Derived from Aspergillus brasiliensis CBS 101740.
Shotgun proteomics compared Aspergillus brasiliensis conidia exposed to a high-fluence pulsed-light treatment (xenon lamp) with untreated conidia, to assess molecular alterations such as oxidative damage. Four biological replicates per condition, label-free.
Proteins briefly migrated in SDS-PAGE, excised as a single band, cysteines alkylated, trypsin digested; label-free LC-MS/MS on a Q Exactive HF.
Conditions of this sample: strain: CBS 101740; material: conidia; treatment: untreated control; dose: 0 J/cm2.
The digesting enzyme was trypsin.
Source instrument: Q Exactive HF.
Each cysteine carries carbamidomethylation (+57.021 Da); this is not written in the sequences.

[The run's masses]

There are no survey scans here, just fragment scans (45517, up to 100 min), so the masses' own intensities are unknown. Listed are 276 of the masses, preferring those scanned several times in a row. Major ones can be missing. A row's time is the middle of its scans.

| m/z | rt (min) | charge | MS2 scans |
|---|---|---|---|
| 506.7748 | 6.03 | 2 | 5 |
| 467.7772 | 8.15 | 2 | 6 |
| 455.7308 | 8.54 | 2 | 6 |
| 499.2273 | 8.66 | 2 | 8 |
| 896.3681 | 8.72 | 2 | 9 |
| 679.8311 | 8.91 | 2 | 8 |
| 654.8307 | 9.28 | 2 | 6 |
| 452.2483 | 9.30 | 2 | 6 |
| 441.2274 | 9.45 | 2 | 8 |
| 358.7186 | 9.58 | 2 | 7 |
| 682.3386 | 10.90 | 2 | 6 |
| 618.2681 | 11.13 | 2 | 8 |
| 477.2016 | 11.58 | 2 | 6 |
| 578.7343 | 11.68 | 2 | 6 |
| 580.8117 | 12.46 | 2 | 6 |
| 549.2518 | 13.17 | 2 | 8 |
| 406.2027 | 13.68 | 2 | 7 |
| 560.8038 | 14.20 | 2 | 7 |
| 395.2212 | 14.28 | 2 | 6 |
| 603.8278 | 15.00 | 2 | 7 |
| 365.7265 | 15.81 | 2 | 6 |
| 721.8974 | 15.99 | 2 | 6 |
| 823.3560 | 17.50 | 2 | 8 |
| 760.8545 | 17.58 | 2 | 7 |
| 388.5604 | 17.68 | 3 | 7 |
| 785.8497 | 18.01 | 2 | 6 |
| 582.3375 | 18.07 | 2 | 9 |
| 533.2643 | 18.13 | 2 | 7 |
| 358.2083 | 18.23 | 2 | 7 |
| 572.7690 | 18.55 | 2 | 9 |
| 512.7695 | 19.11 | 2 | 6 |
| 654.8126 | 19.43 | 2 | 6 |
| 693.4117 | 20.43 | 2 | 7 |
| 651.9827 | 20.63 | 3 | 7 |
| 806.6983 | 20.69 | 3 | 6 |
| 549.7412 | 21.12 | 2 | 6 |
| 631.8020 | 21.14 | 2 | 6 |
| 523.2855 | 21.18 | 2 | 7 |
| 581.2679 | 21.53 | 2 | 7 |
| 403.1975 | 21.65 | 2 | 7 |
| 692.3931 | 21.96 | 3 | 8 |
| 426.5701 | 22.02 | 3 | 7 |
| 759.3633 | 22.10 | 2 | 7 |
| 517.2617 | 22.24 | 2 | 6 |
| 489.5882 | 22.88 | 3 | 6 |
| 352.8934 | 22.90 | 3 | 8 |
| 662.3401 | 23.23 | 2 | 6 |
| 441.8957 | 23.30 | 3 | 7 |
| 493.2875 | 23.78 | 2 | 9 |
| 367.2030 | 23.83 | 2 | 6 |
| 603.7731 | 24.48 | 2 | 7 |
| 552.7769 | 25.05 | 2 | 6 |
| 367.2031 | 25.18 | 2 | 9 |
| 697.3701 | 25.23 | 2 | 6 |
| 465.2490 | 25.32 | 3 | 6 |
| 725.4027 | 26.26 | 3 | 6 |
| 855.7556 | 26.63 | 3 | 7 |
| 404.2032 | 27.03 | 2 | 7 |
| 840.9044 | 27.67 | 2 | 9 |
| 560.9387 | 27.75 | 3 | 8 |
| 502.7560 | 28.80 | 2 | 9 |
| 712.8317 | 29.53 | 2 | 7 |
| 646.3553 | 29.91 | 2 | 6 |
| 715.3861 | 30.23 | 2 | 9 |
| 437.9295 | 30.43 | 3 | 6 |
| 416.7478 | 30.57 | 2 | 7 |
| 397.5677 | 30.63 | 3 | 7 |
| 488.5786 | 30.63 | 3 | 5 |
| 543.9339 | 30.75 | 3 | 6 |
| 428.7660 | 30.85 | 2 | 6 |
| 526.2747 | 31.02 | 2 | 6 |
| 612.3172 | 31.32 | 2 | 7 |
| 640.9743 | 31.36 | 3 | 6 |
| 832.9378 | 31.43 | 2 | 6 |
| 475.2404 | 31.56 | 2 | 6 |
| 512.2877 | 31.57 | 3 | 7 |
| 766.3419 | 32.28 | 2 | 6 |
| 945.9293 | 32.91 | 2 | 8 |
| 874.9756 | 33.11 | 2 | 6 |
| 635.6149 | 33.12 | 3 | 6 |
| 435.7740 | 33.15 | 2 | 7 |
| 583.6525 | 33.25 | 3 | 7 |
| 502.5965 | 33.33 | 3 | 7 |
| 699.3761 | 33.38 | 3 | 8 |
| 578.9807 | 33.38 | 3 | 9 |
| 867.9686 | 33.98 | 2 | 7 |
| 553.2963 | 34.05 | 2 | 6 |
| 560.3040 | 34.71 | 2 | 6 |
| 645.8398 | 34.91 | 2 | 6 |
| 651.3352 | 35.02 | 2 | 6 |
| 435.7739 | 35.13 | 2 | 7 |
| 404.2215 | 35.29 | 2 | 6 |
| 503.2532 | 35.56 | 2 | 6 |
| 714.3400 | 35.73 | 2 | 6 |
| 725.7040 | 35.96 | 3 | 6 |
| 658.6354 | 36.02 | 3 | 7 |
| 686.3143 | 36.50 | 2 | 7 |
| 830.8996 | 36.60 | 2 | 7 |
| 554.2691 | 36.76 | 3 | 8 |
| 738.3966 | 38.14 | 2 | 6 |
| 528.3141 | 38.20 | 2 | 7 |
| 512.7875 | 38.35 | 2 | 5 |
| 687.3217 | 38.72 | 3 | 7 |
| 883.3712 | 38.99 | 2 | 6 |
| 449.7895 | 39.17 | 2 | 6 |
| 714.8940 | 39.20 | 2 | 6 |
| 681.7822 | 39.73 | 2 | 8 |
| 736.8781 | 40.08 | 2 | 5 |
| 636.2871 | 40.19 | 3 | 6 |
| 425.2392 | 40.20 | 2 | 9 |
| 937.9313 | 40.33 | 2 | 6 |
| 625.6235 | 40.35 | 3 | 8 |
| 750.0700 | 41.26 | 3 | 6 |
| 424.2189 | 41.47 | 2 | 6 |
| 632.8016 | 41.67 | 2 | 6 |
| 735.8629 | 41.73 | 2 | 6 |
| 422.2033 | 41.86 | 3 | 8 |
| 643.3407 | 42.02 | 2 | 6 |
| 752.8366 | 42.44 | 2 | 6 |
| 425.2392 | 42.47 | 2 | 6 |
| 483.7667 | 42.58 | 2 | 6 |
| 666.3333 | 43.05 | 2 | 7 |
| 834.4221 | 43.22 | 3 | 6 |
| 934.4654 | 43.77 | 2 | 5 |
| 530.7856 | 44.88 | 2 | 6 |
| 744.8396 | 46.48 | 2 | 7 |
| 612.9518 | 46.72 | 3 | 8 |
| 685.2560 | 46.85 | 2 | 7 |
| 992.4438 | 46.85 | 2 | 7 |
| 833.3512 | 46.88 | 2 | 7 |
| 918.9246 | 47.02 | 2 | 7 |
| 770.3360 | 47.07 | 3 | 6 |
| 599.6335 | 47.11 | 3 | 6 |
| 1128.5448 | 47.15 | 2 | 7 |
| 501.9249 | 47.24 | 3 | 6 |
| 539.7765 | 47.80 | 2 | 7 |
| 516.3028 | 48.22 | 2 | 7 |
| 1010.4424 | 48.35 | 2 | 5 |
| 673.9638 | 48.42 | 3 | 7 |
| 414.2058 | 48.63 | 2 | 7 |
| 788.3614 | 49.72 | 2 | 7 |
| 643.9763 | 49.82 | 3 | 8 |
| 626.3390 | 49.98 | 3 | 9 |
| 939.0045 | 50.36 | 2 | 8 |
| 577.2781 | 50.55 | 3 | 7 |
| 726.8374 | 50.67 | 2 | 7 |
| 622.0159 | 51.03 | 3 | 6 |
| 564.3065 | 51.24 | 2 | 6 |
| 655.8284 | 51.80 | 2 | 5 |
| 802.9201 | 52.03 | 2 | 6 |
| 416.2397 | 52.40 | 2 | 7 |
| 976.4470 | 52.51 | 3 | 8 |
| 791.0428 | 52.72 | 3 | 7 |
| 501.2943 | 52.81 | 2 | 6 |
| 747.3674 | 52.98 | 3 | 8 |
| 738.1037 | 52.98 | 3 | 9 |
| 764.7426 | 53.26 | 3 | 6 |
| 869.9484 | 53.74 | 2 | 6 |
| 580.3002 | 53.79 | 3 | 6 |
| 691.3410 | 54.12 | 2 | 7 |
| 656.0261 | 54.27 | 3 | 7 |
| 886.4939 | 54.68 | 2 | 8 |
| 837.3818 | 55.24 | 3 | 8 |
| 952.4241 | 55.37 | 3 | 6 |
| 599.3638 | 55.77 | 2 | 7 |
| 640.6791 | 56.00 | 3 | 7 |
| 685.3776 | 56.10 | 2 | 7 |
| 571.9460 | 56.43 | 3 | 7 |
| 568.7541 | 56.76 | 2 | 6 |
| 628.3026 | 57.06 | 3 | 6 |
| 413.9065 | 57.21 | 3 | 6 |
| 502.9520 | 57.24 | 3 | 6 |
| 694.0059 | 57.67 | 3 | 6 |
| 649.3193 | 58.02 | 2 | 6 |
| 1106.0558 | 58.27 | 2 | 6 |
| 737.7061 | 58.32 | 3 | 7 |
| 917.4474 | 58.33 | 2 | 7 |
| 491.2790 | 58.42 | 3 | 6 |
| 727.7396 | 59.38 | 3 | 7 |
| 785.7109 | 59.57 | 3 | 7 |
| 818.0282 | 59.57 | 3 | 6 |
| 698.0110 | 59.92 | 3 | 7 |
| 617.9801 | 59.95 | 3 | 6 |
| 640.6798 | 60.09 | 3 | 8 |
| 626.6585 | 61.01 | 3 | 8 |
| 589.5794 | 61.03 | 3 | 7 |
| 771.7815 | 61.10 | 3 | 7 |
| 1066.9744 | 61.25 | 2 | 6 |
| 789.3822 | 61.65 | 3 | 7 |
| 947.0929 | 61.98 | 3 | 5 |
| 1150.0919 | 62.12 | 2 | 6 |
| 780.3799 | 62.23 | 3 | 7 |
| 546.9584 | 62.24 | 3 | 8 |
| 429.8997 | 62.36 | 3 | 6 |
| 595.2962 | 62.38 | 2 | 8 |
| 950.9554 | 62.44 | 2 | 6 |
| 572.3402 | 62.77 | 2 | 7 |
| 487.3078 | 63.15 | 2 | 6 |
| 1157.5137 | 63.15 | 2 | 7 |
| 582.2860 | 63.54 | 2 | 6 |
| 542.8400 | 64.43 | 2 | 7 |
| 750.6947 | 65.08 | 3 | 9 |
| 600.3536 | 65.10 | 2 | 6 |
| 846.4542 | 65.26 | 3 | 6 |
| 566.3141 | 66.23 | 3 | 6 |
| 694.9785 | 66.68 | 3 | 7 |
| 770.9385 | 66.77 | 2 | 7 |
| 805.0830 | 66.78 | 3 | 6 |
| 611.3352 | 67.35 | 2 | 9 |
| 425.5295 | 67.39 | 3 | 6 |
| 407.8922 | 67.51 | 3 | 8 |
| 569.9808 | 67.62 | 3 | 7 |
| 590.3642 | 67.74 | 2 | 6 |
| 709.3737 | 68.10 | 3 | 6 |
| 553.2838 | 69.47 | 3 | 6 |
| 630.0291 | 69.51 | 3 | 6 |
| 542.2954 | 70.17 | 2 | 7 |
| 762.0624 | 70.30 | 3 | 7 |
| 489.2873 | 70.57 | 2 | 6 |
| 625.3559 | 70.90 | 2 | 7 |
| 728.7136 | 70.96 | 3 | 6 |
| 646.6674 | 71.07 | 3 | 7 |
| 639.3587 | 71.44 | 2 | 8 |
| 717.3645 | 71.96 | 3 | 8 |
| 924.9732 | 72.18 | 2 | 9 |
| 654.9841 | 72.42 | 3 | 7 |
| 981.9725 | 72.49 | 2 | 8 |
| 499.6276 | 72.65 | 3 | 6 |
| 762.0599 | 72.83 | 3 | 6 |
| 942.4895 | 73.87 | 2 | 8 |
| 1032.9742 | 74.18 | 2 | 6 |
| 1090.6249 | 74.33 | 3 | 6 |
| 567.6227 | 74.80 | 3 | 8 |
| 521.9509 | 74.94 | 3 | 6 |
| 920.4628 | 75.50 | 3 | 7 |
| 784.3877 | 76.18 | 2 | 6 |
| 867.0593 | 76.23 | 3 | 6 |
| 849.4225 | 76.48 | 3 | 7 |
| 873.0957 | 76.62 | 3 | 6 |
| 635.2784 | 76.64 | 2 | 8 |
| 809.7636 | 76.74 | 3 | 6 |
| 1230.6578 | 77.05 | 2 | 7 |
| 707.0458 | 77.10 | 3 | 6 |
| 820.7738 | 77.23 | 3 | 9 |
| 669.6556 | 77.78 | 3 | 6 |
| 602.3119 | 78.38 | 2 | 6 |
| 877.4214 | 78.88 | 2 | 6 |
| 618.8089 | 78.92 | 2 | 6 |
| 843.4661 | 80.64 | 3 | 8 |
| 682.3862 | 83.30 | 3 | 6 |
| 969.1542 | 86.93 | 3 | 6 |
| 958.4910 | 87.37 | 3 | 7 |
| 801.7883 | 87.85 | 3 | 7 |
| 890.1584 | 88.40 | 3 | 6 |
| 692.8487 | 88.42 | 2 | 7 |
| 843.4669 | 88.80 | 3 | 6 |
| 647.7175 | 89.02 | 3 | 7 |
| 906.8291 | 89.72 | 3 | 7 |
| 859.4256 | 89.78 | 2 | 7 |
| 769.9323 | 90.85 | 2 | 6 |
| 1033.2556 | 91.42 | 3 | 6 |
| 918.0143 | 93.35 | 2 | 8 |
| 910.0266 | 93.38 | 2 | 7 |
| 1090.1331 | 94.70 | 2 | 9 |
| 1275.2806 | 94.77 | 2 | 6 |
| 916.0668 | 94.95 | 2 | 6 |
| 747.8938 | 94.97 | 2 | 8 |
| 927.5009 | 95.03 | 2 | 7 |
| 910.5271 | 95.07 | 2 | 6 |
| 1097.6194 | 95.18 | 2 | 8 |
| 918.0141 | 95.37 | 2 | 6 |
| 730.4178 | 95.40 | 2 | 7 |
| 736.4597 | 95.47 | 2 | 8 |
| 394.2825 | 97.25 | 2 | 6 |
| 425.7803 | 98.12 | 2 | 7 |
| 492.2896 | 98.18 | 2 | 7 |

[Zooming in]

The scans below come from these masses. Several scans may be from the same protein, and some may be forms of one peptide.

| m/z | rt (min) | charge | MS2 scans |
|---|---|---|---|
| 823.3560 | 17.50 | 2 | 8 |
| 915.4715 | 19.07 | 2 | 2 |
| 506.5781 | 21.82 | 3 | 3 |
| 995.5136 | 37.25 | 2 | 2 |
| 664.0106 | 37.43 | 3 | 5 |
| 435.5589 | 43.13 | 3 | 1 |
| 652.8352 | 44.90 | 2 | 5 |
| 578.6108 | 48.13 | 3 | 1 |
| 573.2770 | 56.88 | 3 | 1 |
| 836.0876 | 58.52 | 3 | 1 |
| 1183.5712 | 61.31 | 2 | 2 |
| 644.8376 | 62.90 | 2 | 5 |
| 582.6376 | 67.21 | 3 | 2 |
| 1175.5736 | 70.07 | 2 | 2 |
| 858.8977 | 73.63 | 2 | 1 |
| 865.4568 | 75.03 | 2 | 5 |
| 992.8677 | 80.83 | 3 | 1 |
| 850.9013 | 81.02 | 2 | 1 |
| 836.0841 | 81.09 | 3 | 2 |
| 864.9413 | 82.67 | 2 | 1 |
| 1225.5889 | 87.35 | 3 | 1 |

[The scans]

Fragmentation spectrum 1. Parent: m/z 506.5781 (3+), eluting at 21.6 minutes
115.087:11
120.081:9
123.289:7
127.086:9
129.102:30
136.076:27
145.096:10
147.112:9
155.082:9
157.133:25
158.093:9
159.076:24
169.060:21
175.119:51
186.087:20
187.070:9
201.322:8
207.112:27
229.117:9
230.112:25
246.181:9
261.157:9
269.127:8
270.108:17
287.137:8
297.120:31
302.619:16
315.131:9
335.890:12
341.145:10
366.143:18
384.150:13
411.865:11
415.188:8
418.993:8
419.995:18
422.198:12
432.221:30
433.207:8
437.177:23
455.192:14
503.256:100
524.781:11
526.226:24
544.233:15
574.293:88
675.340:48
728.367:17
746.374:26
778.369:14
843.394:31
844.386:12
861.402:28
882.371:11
Peptide: EGQSAAIDATAAQER
ID confidence: very strong
Source protein: Nephrocystin 3-like N-terminal domain-containing protein (ASPBRDRAFT_162737, A0A1L9U5M6)
Fragment assignments: 175.119 -> y1, 432.221 -> y3, 503.256 -> y4, 574.293 -> y5, 675.340 -> y6, 746.374 -> y7, 861.402 -> y8, 187.070 -> b2, 315.131 -> b3, 544.233 -> b6, 843.394 -> b9, 158.093 -> y1-17, 415.188 -> y3-17, 728.367 -> y7-18, 844.386 -> y8-17, 422.198 -> y8-18^2, 169.060 -> b2-18, 297.120 -> b3-18, 384.150 -> b4-18, 455.192 -> b5-18, 526.226 -> b6-18, 159.076 -> a2, 287.137 -> a3, 186.087 -> internal GQ, 229.117 -> internal ID, 230.112 -> internal SAA

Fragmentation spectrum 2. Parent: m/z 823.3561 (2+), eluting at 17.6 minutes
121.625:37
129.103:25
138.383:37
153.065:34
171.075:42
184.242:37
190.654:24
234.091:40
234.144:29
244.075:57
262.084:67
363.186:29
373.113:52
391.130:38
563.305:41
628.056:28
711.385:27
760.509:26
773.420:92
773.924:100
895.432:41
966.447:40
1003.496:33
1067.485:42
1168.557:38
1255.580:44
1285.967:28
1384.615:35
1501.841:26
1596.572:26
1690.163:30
Peptide: CTESTTANAM[+15.9949]SLESK
ID confidence: very strong
Source protein: Nephrocystin 3-like N-terminal domain-containing protein (ASPBRDRAFT_162737, A0A1L9U5M6)
Fragment assignments: 234.144 -> y2, 363.186 -> y3, 563.305 -> y5, 895.432 -> y8, 966.447 -> y9, 1067.485 -> y10, 1168.557 -> y11, 1255.580 -> y12, 1384.615 -> y13, 262.084 -> b2, 391.130 -> b3, 129.103 -> y1-18, 1003.496 -> y10-64, 244.075 -> b2-18, 373.113 -> b3-18, 234.091 -> a2

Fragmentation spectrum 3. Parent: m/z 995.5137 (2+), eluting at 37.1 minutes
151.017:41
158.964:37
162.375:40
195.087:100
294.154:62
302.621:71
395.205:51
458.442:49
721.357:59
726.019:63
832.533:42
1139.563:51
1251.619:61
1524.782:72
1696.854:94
Peptide: GHVTAATTLGKDICYNLR
ID confidence: weak
Source protein: Nephrocystin 3-like N-terminal domain-containing protein (ASPBRDRAFT_162737, A0A1L9U5M6), if the peptide is right
Fragment assignments: 1524.782 -> y13, 1696.854 -> y15, 195.087 -> b2, 294.154 -> b3, 395.205 -> b4, 721.357 -> b8-18

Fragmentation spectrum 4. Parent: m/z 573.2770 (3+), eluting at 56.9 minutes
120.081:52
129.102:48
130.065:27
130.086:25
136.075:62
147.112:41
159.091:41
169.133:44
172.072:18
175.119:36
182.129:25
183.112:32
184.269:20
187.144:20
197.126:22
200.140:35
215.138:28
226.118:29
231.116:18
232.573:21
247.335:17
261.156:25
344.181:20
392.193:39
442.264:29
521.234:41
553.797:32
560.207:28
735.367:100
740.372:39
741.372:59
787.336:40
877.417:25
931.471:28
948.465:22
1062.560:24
Peptide: QVWGNSDPVTLEMNK
ID confidence: strong
Source protein: Nephrocystin 3-like N-terminal domain-containing protein (ASPBRDRAFT_162737, A0A1L9U5M6)
Fragment assignments: 147.112 -> y1, 261.156 -> y2, 392.193 -> y3, 521.234 -> y4, 735.367 -> y6, 787.336 -> b7, 129.102 -> y1-18, 130.086 -> y1-17, 200.140 -> a2, 344.181 -> internal TLE, 159.091 -> imm(W)

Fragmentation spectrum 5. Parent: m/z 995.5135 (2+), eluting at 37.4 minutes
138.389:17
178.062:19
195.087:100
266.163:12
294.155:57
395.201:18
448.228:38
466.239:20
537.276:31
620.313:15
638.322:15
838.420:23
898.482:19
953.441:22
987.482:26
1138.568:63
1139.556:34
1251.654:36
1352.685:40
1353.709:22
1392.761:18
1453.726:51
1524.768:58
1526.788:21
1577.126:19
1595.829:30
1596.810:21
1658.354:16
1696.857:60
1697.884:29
Peptide: GHVTAATTLGKDICYNLR
ID confidence: very strong
Source protein: Nephrocystin 3-like N-terminal domain-containing protein (ASPBRDRAFT_162737, A0A1L9U5M6)
Fragment assignments: 838.420 -> y6, 953.441 -> y7, 1138.568 -> y9, 1251.654 -> y10, 1352.685 -> y11, 1453.726 -> y12, 1524.768 -> y13, 1595.829 -> y14, 1696.857 -> y15, 898.482 -> y16^2, 195.087 -> b2, 294.155 -> b3, 395.201 -> b4, 466.239 -> b5, 537.276 -> b6, 638.322 -> b7, 448.228 -> b5-18, 620.313 -> b7-18, 266.163 -> a3

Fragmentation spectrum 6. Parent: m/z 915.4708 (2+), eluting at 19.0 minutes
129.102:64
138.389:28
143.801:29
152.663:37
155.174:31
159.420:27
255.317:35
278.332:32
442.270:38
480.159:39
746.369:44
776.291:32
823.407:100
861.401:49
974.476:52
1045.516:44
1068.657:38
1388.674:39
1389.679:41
Peptide: LAKEGQSAAIDATAAQER
ID confidence: strong
Source protein: Nephrocystin 3-like N-terminal domain-containing protein (ASPBRDRAFT_162737, A0A1L9U5M6)
Fragment assignments: 746.369 -> y7, 861.401 -> y8, 974.476 -> y9, 1045.516 -> y10, 1388.674 -> y14, 823.407 -> y16^2, 442.270 -> b4, 1389.679 -> y14 13C

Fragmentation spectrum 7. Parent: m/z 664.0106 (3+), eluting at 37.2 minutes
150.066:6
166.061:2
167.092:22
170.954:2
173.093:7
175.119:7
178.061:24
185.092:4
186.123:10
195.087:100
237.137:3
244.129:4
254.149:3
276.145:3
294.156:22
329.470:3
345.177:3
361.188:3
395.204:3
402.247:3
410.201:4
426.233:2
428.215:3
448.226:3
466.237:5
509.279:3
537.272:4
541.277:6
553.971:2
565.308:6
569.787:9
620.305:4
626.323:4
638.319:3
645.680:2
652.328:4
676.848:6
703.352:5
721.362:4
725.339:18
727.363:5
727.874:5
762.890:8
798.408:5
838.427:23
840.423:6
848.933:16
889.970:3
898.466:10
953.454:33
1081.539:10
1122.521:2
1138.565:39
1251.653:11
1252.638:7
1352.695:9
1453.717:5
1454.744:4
Same neutral mass as scan 5, at another charge and at about the same time. The peaks in common include scan 5's b6, b7, y6, y7, y9, y10, y11 and y16^2.
Peptide: GHVTAATTLGKDICYNLR
ID confidence: very strong
Source protein: Nephrocystin 3-like N-terminal domain-containing protein (ASPBRDRAFT_162737, A0A1L9U5M6)
Fragment assignments: 175.119 -> y1, 402.247 -> y3, 565.308 -> y4, 725.339 -> y5, 838.427 -> y6, 953.454 -> y7, 1081.539 -> y8, 541.277 -> y8^2, 1138.565 -> y9, 569.787 -> y9^2, 1251.653 -> y10, 626.323 -> y10^2, 1352.695 -> y11, 676.848 -> y11^2, 727.363 -> y12^2, 762.890 -> y13^2, 798.408 -> y14^2, 848.933 -> y15^2, 898.466 -> y16^2, 195.087 -> b2, 294.156 -> b3, 395.204 -> b4, 466.237 -> b5, 537.272 -> b6, 638.319 -> b7, 840.423 -> y15-17^2, 889.970 -> y16-17^2, 276.145 -> b3-18, 448.226 -> b5-18, 620.305 -> b7-18, 721.362 -> b8-18, 361.188 -> b8-18^2, 167.092 -> a2, 509.279 -> a6, 173.093 -> internal TA, 186.123 -> internal GK, 244.129 -> internal KD, 345.177 -> internal TAAT

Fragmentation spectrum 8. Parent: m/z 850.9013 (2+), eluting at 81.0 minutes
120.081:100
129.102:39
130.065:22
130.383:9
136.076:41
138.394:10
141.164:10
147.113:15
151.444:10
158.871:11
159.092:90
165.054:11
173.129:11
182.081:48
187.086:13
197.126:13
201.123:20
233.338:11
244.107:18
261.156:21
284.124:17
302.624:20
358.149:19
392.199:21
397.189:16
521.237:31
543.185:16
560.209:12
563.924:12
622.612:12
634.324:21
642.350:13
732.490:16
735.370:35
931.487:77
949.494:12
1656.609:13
Relative to scan 4, the neutral mass is about 17.02 Da lighter. Shared peaks include that scan's y1, y2, y3, y4 and y6.
Peptide: [-17.0265]-QVWGNSDPVTLEMNK
ID confidence: very strong
Source protein: Nephrocystin 3-like N-terminal domain-containing protein (ASPBRDRAFT_162737, A0A1L9U5M6)
Fragment assignments: 147.113 -> y1, 261.156 -> y2, 392.199 -> y3, 521.237 -> y4, 634.324 -> y5, 735.370 -> y6, 931.487 -> y8, 397.189 -> b3, 129.102 -> y1-18, 358.149 -> internal WGN, 159.092 -> imm(W)

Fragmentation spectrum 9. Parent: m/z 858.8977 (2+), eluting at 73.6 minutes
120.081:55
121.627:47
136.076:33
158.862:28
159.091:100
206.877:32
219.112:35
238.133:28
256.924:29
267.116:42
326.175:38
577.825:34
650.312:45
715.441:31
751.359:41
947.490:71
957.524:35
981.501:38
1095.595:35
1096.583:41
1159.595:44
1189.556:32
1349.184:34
Relative to scan 8, this peptide measures about 15.99 Da heavier. Moved by the same mass: scan 8's y5 to 650.312, y6 to 751.359, y8 to 947.490.
Peptide: [-17.0265]-QVWGNSDPVTLEM[+15.9949]NK
ID confidence: weak
Source protein: Nephrocystin 3-like N-terminal domain-containing protein (ASPBRDRAFT_162737, A0A1L9U5M6), if the peptide is right
Fragment assignments: 650.312 -> y5, 751.359 -> y6, 947.490 -> y8, 159.091 -> imm(W)

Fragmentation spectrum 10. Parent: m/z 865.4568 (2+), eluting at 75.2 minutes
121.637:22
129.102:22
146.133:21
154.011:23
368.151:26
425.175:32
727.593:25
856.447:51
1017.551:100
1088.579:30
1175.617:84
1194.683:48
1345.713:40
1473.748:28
Peptide: QQQGLSAPTTLMWLR
ID confidence: strong
Source protein: Nephrocystin 3-like N-terminal domain-containing protein (ASPBRDRAFT_162737, A0A1L9U5M6)
Fragment assignments: 1017.551 -> y8, 1088.579 -> y9, 1175.617 -> y10, 1345.713 -> y12, 368.151 -> b3-17, 425.175 -> b4-17, 856.447 -> p-18^2

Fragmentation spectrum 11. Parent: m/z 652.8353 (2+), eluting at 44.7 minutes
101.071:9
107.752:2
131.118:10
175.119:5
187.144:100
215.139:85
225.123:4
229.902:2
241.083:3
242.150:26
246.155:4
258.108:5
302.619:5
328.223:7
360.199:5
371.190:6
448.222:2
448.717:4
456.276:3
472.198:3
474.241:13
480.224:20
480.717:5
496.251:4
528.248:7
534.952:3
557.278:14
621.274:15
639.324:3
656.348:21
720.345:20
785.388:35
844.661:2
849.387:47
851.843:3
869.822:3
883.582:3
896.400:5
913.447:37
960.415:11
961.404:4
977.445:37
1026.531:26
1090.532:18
Peptide: TLLQEVM[+15.9949]NNAR
ID confidence: very strong
Source protein: Nephrocystin 3-like N-terminal domain-containing protein (ASPBRDRAFT_162737, A0A1L9U5M6)
Fragment assignments: 175.119 -> y1, 246.155 -> y2, 360.199 -> y3, 474.241 -> y4, 621.274 -> y5, 720.345 -> y6, 849.387 -> y7, 977.445 -> y8, 1090.532 -> y9, 215.139 -> b2, 328.223 -> b3, 456.276 -> b4, 557.278 -> y5-64, 656.348 -> y6-64, 785.388 -> y7-64, 913.447 -> y8-64, 960.415 -> y8-17, 480.224 -> y8-18^2, 480.717 -> y8-17^2, 1026.531 -> y9-64, 187.144 -> a2, 242.150 -> internal LQ, 258.108 -> internal QE, 371.190 -> internal LQE, 101.071 -> imm(Q)

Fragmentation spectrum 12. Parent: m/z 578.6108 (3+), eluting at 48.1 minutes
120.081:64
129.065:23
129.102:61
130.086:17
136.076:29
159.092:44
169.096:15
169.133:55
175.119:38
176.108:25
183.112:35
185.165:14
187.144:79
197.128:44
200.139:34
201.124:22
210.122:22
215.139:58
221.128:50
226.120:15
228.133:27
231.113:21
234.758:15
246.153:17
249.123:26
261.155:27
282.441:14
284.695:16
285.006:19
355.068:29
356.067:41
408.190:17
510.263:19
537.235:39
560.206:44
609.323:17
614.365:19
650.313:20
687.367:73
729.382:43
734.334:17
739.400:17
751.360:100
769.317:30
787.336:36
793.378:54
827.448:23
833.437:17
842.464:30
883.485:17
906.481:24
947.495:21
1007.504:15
Against scan 4, this peptide measures about 16.00 Da heavier. Recurring here: scan 4's b7 and y2. Shifted by that mass: that scan's y3 to 408.190, y4 to 537.235, y6 to 751.360.
Peptide: QVWGNSDPVTLEM[+15.9949]NK
ID confidence: very strong
Source protein: Nephrocystin 3-like N-terminal domain-containing protein (ASPBRDRAFT_162737, A0A1L9U5M6)
Fragment assignments: 261.155 -> y2, 408.190 -> y3, 537.235 -> y4, 650.313 -> y5, 751.360 -> y6, 947.495 -> y8, 228.133 -> b2, 787.336 -> b7, 129.102 -> y1-18, 130.086 -> y1-17, 687.367 -> y6-64, 734.334 -> y6-17, 883.485 -> y8-64, 210.122 -> b2-18, 769.317 -> b7-18, 200.139 -> a2, 159.092 -> imm(W)

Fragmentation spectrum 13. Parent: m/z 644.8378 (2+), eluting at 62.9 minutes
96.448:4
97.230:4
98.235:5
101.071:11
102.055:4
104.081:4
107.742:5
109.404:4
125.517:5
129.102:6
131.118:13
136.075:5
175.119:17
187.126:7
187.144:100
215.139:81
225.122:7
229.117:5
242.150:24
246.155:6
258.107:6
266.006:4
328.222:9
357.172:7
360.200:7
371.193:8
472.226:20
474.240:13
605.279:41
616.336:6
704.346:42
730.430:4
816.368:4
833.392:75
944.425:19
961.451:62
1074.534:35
Relative to scan 11, the neutral mass is about 15.99 Da lighter. Shared peaks include scan 11's b2, b3, y1, y2, y3 and y4. Moved by the same mass: scan 11's y5 to 605.279, y6 to 704.346, y7 to 833.392, y8 to 961.451, y9 to 1074.534.
Peptide: TLLQEVMNNAR
ID confidence: very strong
Source protein: Nephrocystin 3-like N-terminal domain-containing protein (ASPBRDRAFT_162737, A0A1L9U5M6)
Fragment assignments: 175.119 -> y1, 246.155 -> y2, 360.200 -> y3, 474.240 -> y4, 605.279 -> y5, 704.346 -> y6, 833.392 -> y7, 961.451 -> y8, 1074.534 -> y9, 215.139 -> b2, 328.222 -> b3, 816.368 -> y7-17, 944.425 -> y8-17, 472.226 -> y8-18^2, 187.144 -> a2, 229.117 -> internal EV, 242.150 -> internal LQ, 258.107 -> internal QE, 371.193 -> internal LQE, 101.071 -> imm(Q), 102.055 -> imm(E)

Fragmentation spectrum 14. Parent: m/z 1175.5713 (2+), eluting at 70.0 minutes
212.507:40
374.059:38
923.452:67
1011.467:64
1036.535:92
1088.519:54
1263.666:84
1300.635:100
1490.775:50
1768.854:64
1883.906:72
Peptide: ESLHDDYNLNIITQTTSMVR
ID confidence: strong
Source protein: Nephrocystin 3-like N-terminal domain-containing protein (ASPBRDRAFT_162737, A0A1L9U5M6)
Fragment assignments: 923.452 -> y8, 1036.535 -> y9, 1263.666 -> y11, 1490.775 -> y13, 1768.854 -> y15, 1883.906 -> y16, 1088.519 -> b19^2

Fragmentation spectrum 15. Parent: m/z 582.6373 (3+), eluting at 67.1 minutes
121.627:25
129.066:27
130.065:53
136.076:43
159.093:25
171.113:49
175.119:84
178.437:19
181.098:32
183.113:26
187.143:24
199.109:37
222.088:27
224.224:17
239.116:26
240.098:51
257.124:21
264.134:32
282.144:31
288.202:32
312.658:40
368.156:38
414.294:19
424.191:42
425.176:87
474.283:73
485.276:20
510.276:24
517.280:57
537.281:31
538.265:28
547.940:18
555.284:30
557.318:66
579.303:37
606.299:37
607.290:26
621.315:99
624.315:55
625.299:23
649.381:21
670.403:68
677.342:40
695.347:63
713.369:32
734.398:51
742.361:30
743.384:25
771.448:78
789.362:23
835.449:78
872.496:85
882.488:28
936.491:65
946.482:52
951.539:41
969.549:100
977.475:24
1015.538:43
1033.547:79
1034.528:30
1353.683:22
Peptide: QQQGLSAPTTLM[+15.9949]WLR
ID confidence: very strong
Source protein: Nephrocystin 3-like N-terminal domain-containing protein (ASPBRDRAFT_162737, A0A1L9U5M6)
Fragment assignments: 175.119 -> y1, 288.202 -> y2, 474.283 -> y3, 621.315 -> y4, 734.398 -> y5, 835.449 -> y6, 936.491 -> y7, 1033.547 -> y8, 517.280 -> y8^2, 257.124 -> b2, 555.284 -> b5, 557.318 -> y4-64, 670.403 -> y5-64, 771.448 -> y6-64, 872.496 -> y7-64, 969.549 -> y8-64, 1015.538 -> y8-18, 485.276 -> y8-64^2, 239.116 -> b2-18, 240.098 -> b2-17, 368.156 -> b3-17, 424.191 -> b4-18, 425.176 -> b4-17, 537.281 -> b5-18, 538.265 -> b5-17, 624.315 -> b6-18, 625.299 -> b6-17, 695.347 -> b7-18, 171.113 -> internal GL, 181.098 -> internal PT-18, 199.109 -> internal PT, 159.093 -> imm(W)

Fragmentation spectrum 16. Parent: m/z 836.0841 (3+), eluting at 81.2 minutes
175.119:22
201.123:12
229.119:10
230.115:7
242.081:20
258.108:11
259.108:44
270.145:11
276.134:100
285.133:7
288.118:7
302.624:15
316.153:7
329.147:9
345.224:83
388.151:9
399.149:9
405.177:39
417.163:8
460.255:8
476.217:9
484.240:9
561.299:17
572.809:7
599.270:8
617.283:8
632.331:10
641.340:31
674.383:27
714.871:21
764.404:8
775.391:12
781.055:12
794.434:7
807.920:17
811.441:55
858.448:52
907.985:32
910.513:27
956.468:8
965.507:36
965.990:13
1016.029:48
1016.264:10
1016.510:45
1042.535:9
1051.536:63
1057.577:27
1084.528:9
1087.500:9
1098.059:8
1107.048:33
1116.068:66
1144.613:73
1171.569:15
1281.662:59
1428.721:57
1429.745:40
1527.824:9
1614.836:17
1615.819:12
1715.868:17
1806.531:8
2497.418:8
Peptide: FQEATDVTSVFHSFVHLTDGLR
ID confidence: very strong
Source protein: Nephrocystin 3-like N-terminal domain-containing protein (ASPBRDRAFT_162737, A0A1L9U5M6)
Fragment assignments: 175.119 -> y1, 345.224 -> y3, 460.255 -> y4, 561.299 -> y5, 674.383 -> y6, 811.441 -> y7, 910.513 -> y8, 1057.577 -> y9, 1144.613 -> y10, 572.809 -> y10^2, 1281.662 -> y11, 641.340 -> y11^2, 1428.721 -> y12, 714.871 -> y12^2, 1527.824 -> y13, 764.404 -> y13^2, 1614.836 -> y14, 807.920 -> y14^2, 1715.868 -> y15, 858.448 -> y15^2, 907.985 -> y16^2, 965.507 -> y17^2, 1016.029 -> y18^2, 1051.536 -> y19^2, 1116.068 -> y20^2, 276.134 -> b2, 405.177 -> b3, 476.217 -> b4, 632.331 -> y11-18^2, 1042.535 -> y19-18^2, 1107.048 -> y20-18^2, 1171.569 -> y21-17^2, 259.108 -> b2-17, 388.151 -> b3-17, 201.123 -> internal VT, 230.115 -> internal QE-28, 258.108 -> internal QE, 285.133 -> internal FH, 288.118 -> internal ATD, 316.153 -> internal TDV, 329.147 -> internal QEA, 417.163 -> internal EATD

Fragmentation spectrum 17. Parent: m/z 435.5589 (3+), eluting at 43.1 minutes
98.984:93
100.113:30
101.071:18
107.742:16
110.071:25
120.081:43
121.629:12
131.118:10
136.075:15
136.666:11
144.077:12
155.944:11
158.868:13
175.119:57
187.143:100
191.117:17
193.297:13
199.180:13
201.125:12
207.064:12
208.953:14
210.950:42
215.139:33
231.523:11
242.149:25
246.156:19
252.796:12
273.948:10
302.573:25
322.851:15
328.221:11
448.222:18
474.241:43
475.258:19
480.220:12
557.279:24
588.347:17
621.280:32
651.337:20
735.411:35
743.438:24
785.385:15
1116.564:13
The same neutral mass as scan 11, in a different charge state, but 2 min earlier. Shared peaks include scan 11's b2, b3, y1, y2, y4 and y5.
Peptide: TLLQEVM[+15.9949]NNAR
ID confidence: very strong
Source protein: Nephrocystin 3-like N-terminal domain-containing protein (ASPBRDRAFT_162737, A0A1L9U5M6)
Fragment assignments: 175.119 -> y1, 246.156 -> y2, 474.241 -> y4, 621.280 -> y5, 215.139 -> b2, 328.221 -> b3, 557.279 -> y5-64, 785.385 -> y7-64, 480.220 -> y8-18^2, 187.143 -> a2, 101.071 -> imm(Q)

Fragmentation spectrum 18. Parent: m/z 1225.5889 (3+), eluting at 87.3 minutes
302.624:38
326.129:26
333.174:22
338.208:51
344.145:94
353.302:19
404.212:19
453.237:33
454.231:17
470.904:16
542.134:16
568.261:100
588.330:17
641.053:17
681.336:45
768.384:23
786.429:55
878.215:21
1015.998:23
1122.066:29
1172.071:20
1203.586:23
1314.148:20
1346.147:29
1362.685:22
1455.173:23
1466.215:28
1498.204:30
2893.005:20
Peptide: [-17.0265]-QILDDLSSEGEVYNVFQQSLAGHDLM[+15.9949]PTLAAGEK
ID confidence: strong
Source protein: Nephrocystin 3-like N-terminal domain-containing protein (ASPBRDRAFT_162737, A0A1L9U5M6)
Fragment assignments: 333.174 -> y3, 404.212 -> y4, 588.330 -> y6, 786.429 -> y8, 1122.066 -> y21^2, 1203.586 -> y22^2, 1346.147 -> y25^2, 338.208 -> b3, 453.237 -> b4, 568.261 -> b5, 681.336 -> b6, 768.384 -> b7, 1314.148 -> y25-64^2, 344.145 -> internal LDD

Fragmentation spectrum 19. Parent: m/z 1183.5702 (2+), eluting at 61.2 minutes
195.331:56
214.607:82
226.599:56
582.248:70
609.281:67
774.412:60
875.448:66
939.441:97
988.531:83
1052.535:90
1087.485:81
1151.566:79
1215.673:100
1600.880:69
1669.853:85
Peptide: ESLHDDYNLNIITQTTSM[+15.9949]VR
ID confidence: strong
Source protein: Nephrocystin 3-like N-terminal domain-containing protein (ASPBRDRAFT_162737, A0A1L9U5M6)
Fragment assignments: 939.441 -> y8, 1052.535 -> y9, 1669.853 -> y14, 582.248 -> b5, 875.448 -> y8-64, 988.531 -> y9-64, 1151.566 -> p-64^2

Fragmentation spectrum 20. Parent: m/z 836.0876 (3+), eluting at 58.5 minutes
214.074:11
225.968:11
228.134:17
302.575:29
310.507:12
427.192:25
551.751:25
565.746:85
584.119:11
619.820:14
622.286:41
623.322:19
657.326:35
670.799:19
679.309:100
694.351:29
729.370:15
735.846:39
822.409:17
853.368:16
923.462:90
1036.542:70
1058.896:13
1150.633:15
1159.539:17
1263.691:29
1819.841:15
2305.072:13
Peptide: RESLHDDYNLNIITQTTSMVR
ID confidence: strong
Source protein: Nephrocystin 3-like N-terminal domain-containing protein (ASPBRDRAFT_162737, A0A1L9U5M6)
Fragment assignments: 694.351 -> y6, 822.409 -> y7, 923.462 -> y8, 1036.542 -> y9, 623.322 -> b5, 853.368 -> b7, 427.192 -> b7^2, 565.746 -> b9^2, 622.286 -> b10^2, 679.309 -> b11^2, 735.846 -> b12^2, 670.799 -> b11-17^2, 228.134 -> internal NL

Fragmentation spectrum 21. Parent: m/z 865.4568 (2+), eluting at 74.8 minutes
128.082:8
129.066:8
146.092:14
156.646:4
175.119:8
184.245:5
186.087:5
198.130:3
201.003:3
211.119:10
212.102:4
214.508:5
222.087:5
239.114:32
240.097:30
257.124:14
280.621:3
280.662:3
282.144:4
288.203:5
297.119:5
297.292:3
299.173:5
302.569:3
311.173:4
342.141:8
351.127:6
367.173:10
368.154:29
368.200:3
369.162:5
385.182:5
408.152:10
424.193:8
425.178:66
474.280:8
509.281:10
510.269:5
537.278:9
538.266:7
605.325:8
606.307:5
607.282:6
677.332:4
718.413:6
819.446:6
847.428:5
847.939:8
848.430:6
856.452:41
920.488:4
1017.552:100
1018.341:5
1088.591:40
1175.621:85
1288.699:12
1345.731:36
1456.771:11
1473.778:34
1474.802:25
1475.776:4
Same precursor as scan 10 and at about the same time. Shared peaks include that scan's y8, y9, y10 and y12.
Peptide: QQQGLSAPTTLMWLR
ID confidence: very strong
Source protein: Nephrocystin 3-like N-terminal domain-containing protein (ASPBRDRAFT_162737, A0A1L9U5M6)
Fragment assignments: 175.119 -> y1, 288.203 -> y2, 474.280 -> y3, 605.325 -> y4, 718.413 -> y5, 819.446 -> y6, 920.488 -> y7, 1017.552 -> y8, 509.281 -> y8^2, 1088.591 -> y9, 1175.621 -> y10, 1288.699 -> y11, 1345.731 -> y12, 1473.778 -> y13, 257.124 -> b2, 385.182 -> b3, 1456.771 -> y13-17, 239.114 -> b2-18, 240.097 -> b2-17, 367.173 -> b3-18, 368.154 -> b3-17, 424.193 -> b4-18, 425.178 -> b4-17, 537.278 -> b5-18, 538.266 -> b5-17, 856.452 -> p-18^2, 186.087 -> internal QG, 299.173 -> internal QGL

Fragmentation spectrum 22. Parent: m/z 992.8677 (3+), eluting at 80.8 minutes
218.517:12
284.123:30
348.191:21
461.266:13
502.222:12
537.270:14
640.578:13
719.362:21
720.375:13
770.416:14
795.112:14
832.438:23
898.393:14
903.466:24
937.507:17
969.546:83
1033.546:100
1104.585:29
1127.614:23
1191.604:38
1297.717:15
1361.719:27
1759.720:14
Peptide: ALYLEELALSKQQQGLSAPTTLM[+15.9949]WLR
ID confidence: strong
Source protein: Nephrocystin 3-like N-terminal domain-containing protein (ASPBRDRAFT_162737, A0A1L9U5M6)
Fragment assignments: 1033.546 -> y8, 1104.585 -> y9, 1191.604 -> y10, 1361.719 -> y12, 937.507 -> y16^2, 348.191 -> b3, 719.362 -> b6, 832.438 -> b7, 903.466 -> b8, 969.546 -> y8-64, 1127.614 -> y10-64, 1297.717 -> y12-64

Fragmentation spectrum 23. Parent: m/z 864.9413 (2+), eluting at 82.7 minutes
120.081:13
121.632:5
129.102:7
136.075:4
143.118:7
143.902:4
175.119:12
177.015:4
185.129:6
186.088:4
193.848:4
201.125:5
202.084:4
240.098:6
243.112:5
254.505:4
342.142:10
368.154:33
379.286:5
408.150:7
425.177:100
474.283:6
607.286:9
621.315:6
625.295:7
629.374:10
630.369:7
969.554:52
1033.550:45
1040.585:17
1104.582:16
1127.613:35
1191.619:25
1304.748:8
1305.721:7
Against scan 15, the neutral mass is about 17.02 Da lighter. The peaks in common include scan 15's y1, y3, y4 and y8. Shifted by that mass: that scan's b2 to 240.098.
Peptide: [-17.0265]-QQQGLSAPTTLM[+15.9949]WLR
ID confidence: very strong
Source protein: Nephrocystin 3-like N-terminal domain-containing protein (ASPBRDRAFT_162737, A0A1L9U5M6)
Fragment assignments: 175.119 -> y1, 474.283 -> y3, 621.315 -> y4, 1033.550 -> y8, 1104.582 -> y9, 1191.619 -> y10, 240.098 -> b2, 368.154 -> b3, 425.177 -> b4, 625.295 -> b6, 969.554 -> y8-64, 1040.585 -> y9-64, 1127.613 -> y10-64, 408.150 -> b4-17, 607.286 -> b6-18, 186.088 -> internal QG, 201.125 -> internal LS

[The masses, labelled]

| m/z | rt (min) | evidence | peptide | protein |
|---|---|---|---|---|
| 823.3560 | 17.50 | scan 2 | CTESTTANAM[+15.9949]SLESK | Nephrocystin 3-like N-terminal domain-containing protein (A0A1L9U5M6) |
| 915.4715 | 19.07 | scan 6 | LAKEGQSAAIDATAAQER | Nephrocystin 3-like N-terminal domain-containing protein (A0A1L9U5M6) |
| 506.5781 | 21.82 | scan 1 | EGQSAAIDATAAQER | Nephrocystin 3-like N-terminal domain-containing protein (A0A1L9U5M6) |
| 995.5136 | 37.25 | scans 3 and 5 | GHVTAATTLGKDICYNLR | Nephrocystin 3-like N-terminal domain-containing protein (A0A1L9U5M6) |
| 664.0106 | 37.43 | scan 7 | GHVTAATTLGKDICYNLR | Nephrocystin 3-like N-terminal domain-containing protein (A0A1L9U5M6) |
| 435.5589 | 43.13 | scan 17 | TLLQEVM[+15.9949]NNAR | Nephrocystin 3-like N-terminal domain-containing protein (A0A1L9U5M6) |
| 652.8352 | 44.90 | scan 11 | TLLQEVM[+15.9949]NNAR | Nephrocystin 3-like N-terminal domain-containing protein (A0A1L9U5M6) |
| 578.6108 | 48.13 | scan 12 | QVWGNSDPVTLEM[+15.9949]NK | Nephrocystin 3-like N-terminal domain-containing protein (A0A1L9U5M6) |
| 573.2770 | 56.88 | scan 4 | QVWGNSDPVTLEMNK | Nephrocystin 3-like N-terminal domain-containing protein (A0A1L9U5M6) |
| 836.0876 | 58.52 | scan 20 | RESLHDDYNLNIITQTTSMVR | Nephrocystin 3-like N-terminal domain-containing protein (A0A1L9U5M6) |
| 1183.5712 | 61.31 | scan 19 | ESLHDDYNLNIITQTTSM[+15.9949]VR | Nephrocystin 3-like N-terminal domain-containing protein (A0A1L9U5M6) |
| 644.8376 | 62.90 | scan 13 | TLLQEVMNNAR | Nephrocystin 3-like N-terminal domain-containing protein (A0A1L9U5M6) |
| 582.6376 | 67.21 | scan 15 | QQQGLSAPTTLM[+15.9949]WLR | Nephrocystin 3-like N-terminal domain-containing protein (A0A1L9U5M6) |
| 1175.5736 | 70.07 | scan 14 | ESLHDDYNLNIITQTTSMVR | Nephrocystin 3-like N-terminal domain-containing protein (A0A1L9U5M6) |
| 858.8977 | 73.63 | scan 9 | [-17.0265]-QVWGNSDPVTLEM[+15.9949]NK (uncertain) | Nephrocystin 3-like N-terminal domain-containing protein (A0A1L9U5M6), if the peptide is right |
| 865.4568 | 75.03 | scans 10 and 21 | QQQGLSAPTTLMWLR | Nephrocystin 3-like N-terminal domain-containing protein (A0A1L9U5M6) |
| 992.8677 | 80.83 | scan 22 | ALYLEELALSKQQQGLSAPTTLM[+15.9949]WLR | Nephrocystin 3-like N-terminal domain-containing protein (A0A1L9U5M6) |
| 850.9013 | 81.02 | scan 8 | [-17.0265]-QVWGNSDPVTLEMNK | Nephrocystin 3-like N-terminal domain-containing protein (A0A1L9U5M6) |
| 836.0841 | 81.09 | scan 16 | FQEATDVTSVFHSFVHLTDGLR | Nephrocystin 3-like N-terminal domain-containing protein (A0A1L9U5M6) |
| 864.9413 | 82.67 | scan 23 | [-17.0265]-QQQGLSAPTTLM[+15.9949]WLR | Nephrocystin 3-like N-terminal domain-containing protein (A0A1L9U5M6) |
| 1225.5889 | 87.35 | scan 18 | [-17.0265]-QILDDLSSEGEVYNVFQQSLAGHDLM[+15.9949]PTLAAGEK | Nephrocystin 3-like N-terminal domain-containing protein (A0A1L9U5M6) |

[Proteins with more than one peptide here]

- Scans 1, 2, 4, 5, 6, 7, 8, 10, 11, 12, 13, 14, 15, 16, 17, 18, 19, 20, 21, 22 and 23: 12 peptides of Nephrocystin 3-like N-terminal domain-containing protein (ASPBRDRAFT_162737, A0A1L9U5M6). These scans cover residues 1448-1473, 1579-1612, 1662-1682, 1690-1711, 1734-1759, 1826-1858 and 1913-1930 of its 2001 residues. Scans 3 and 9 may belong here too.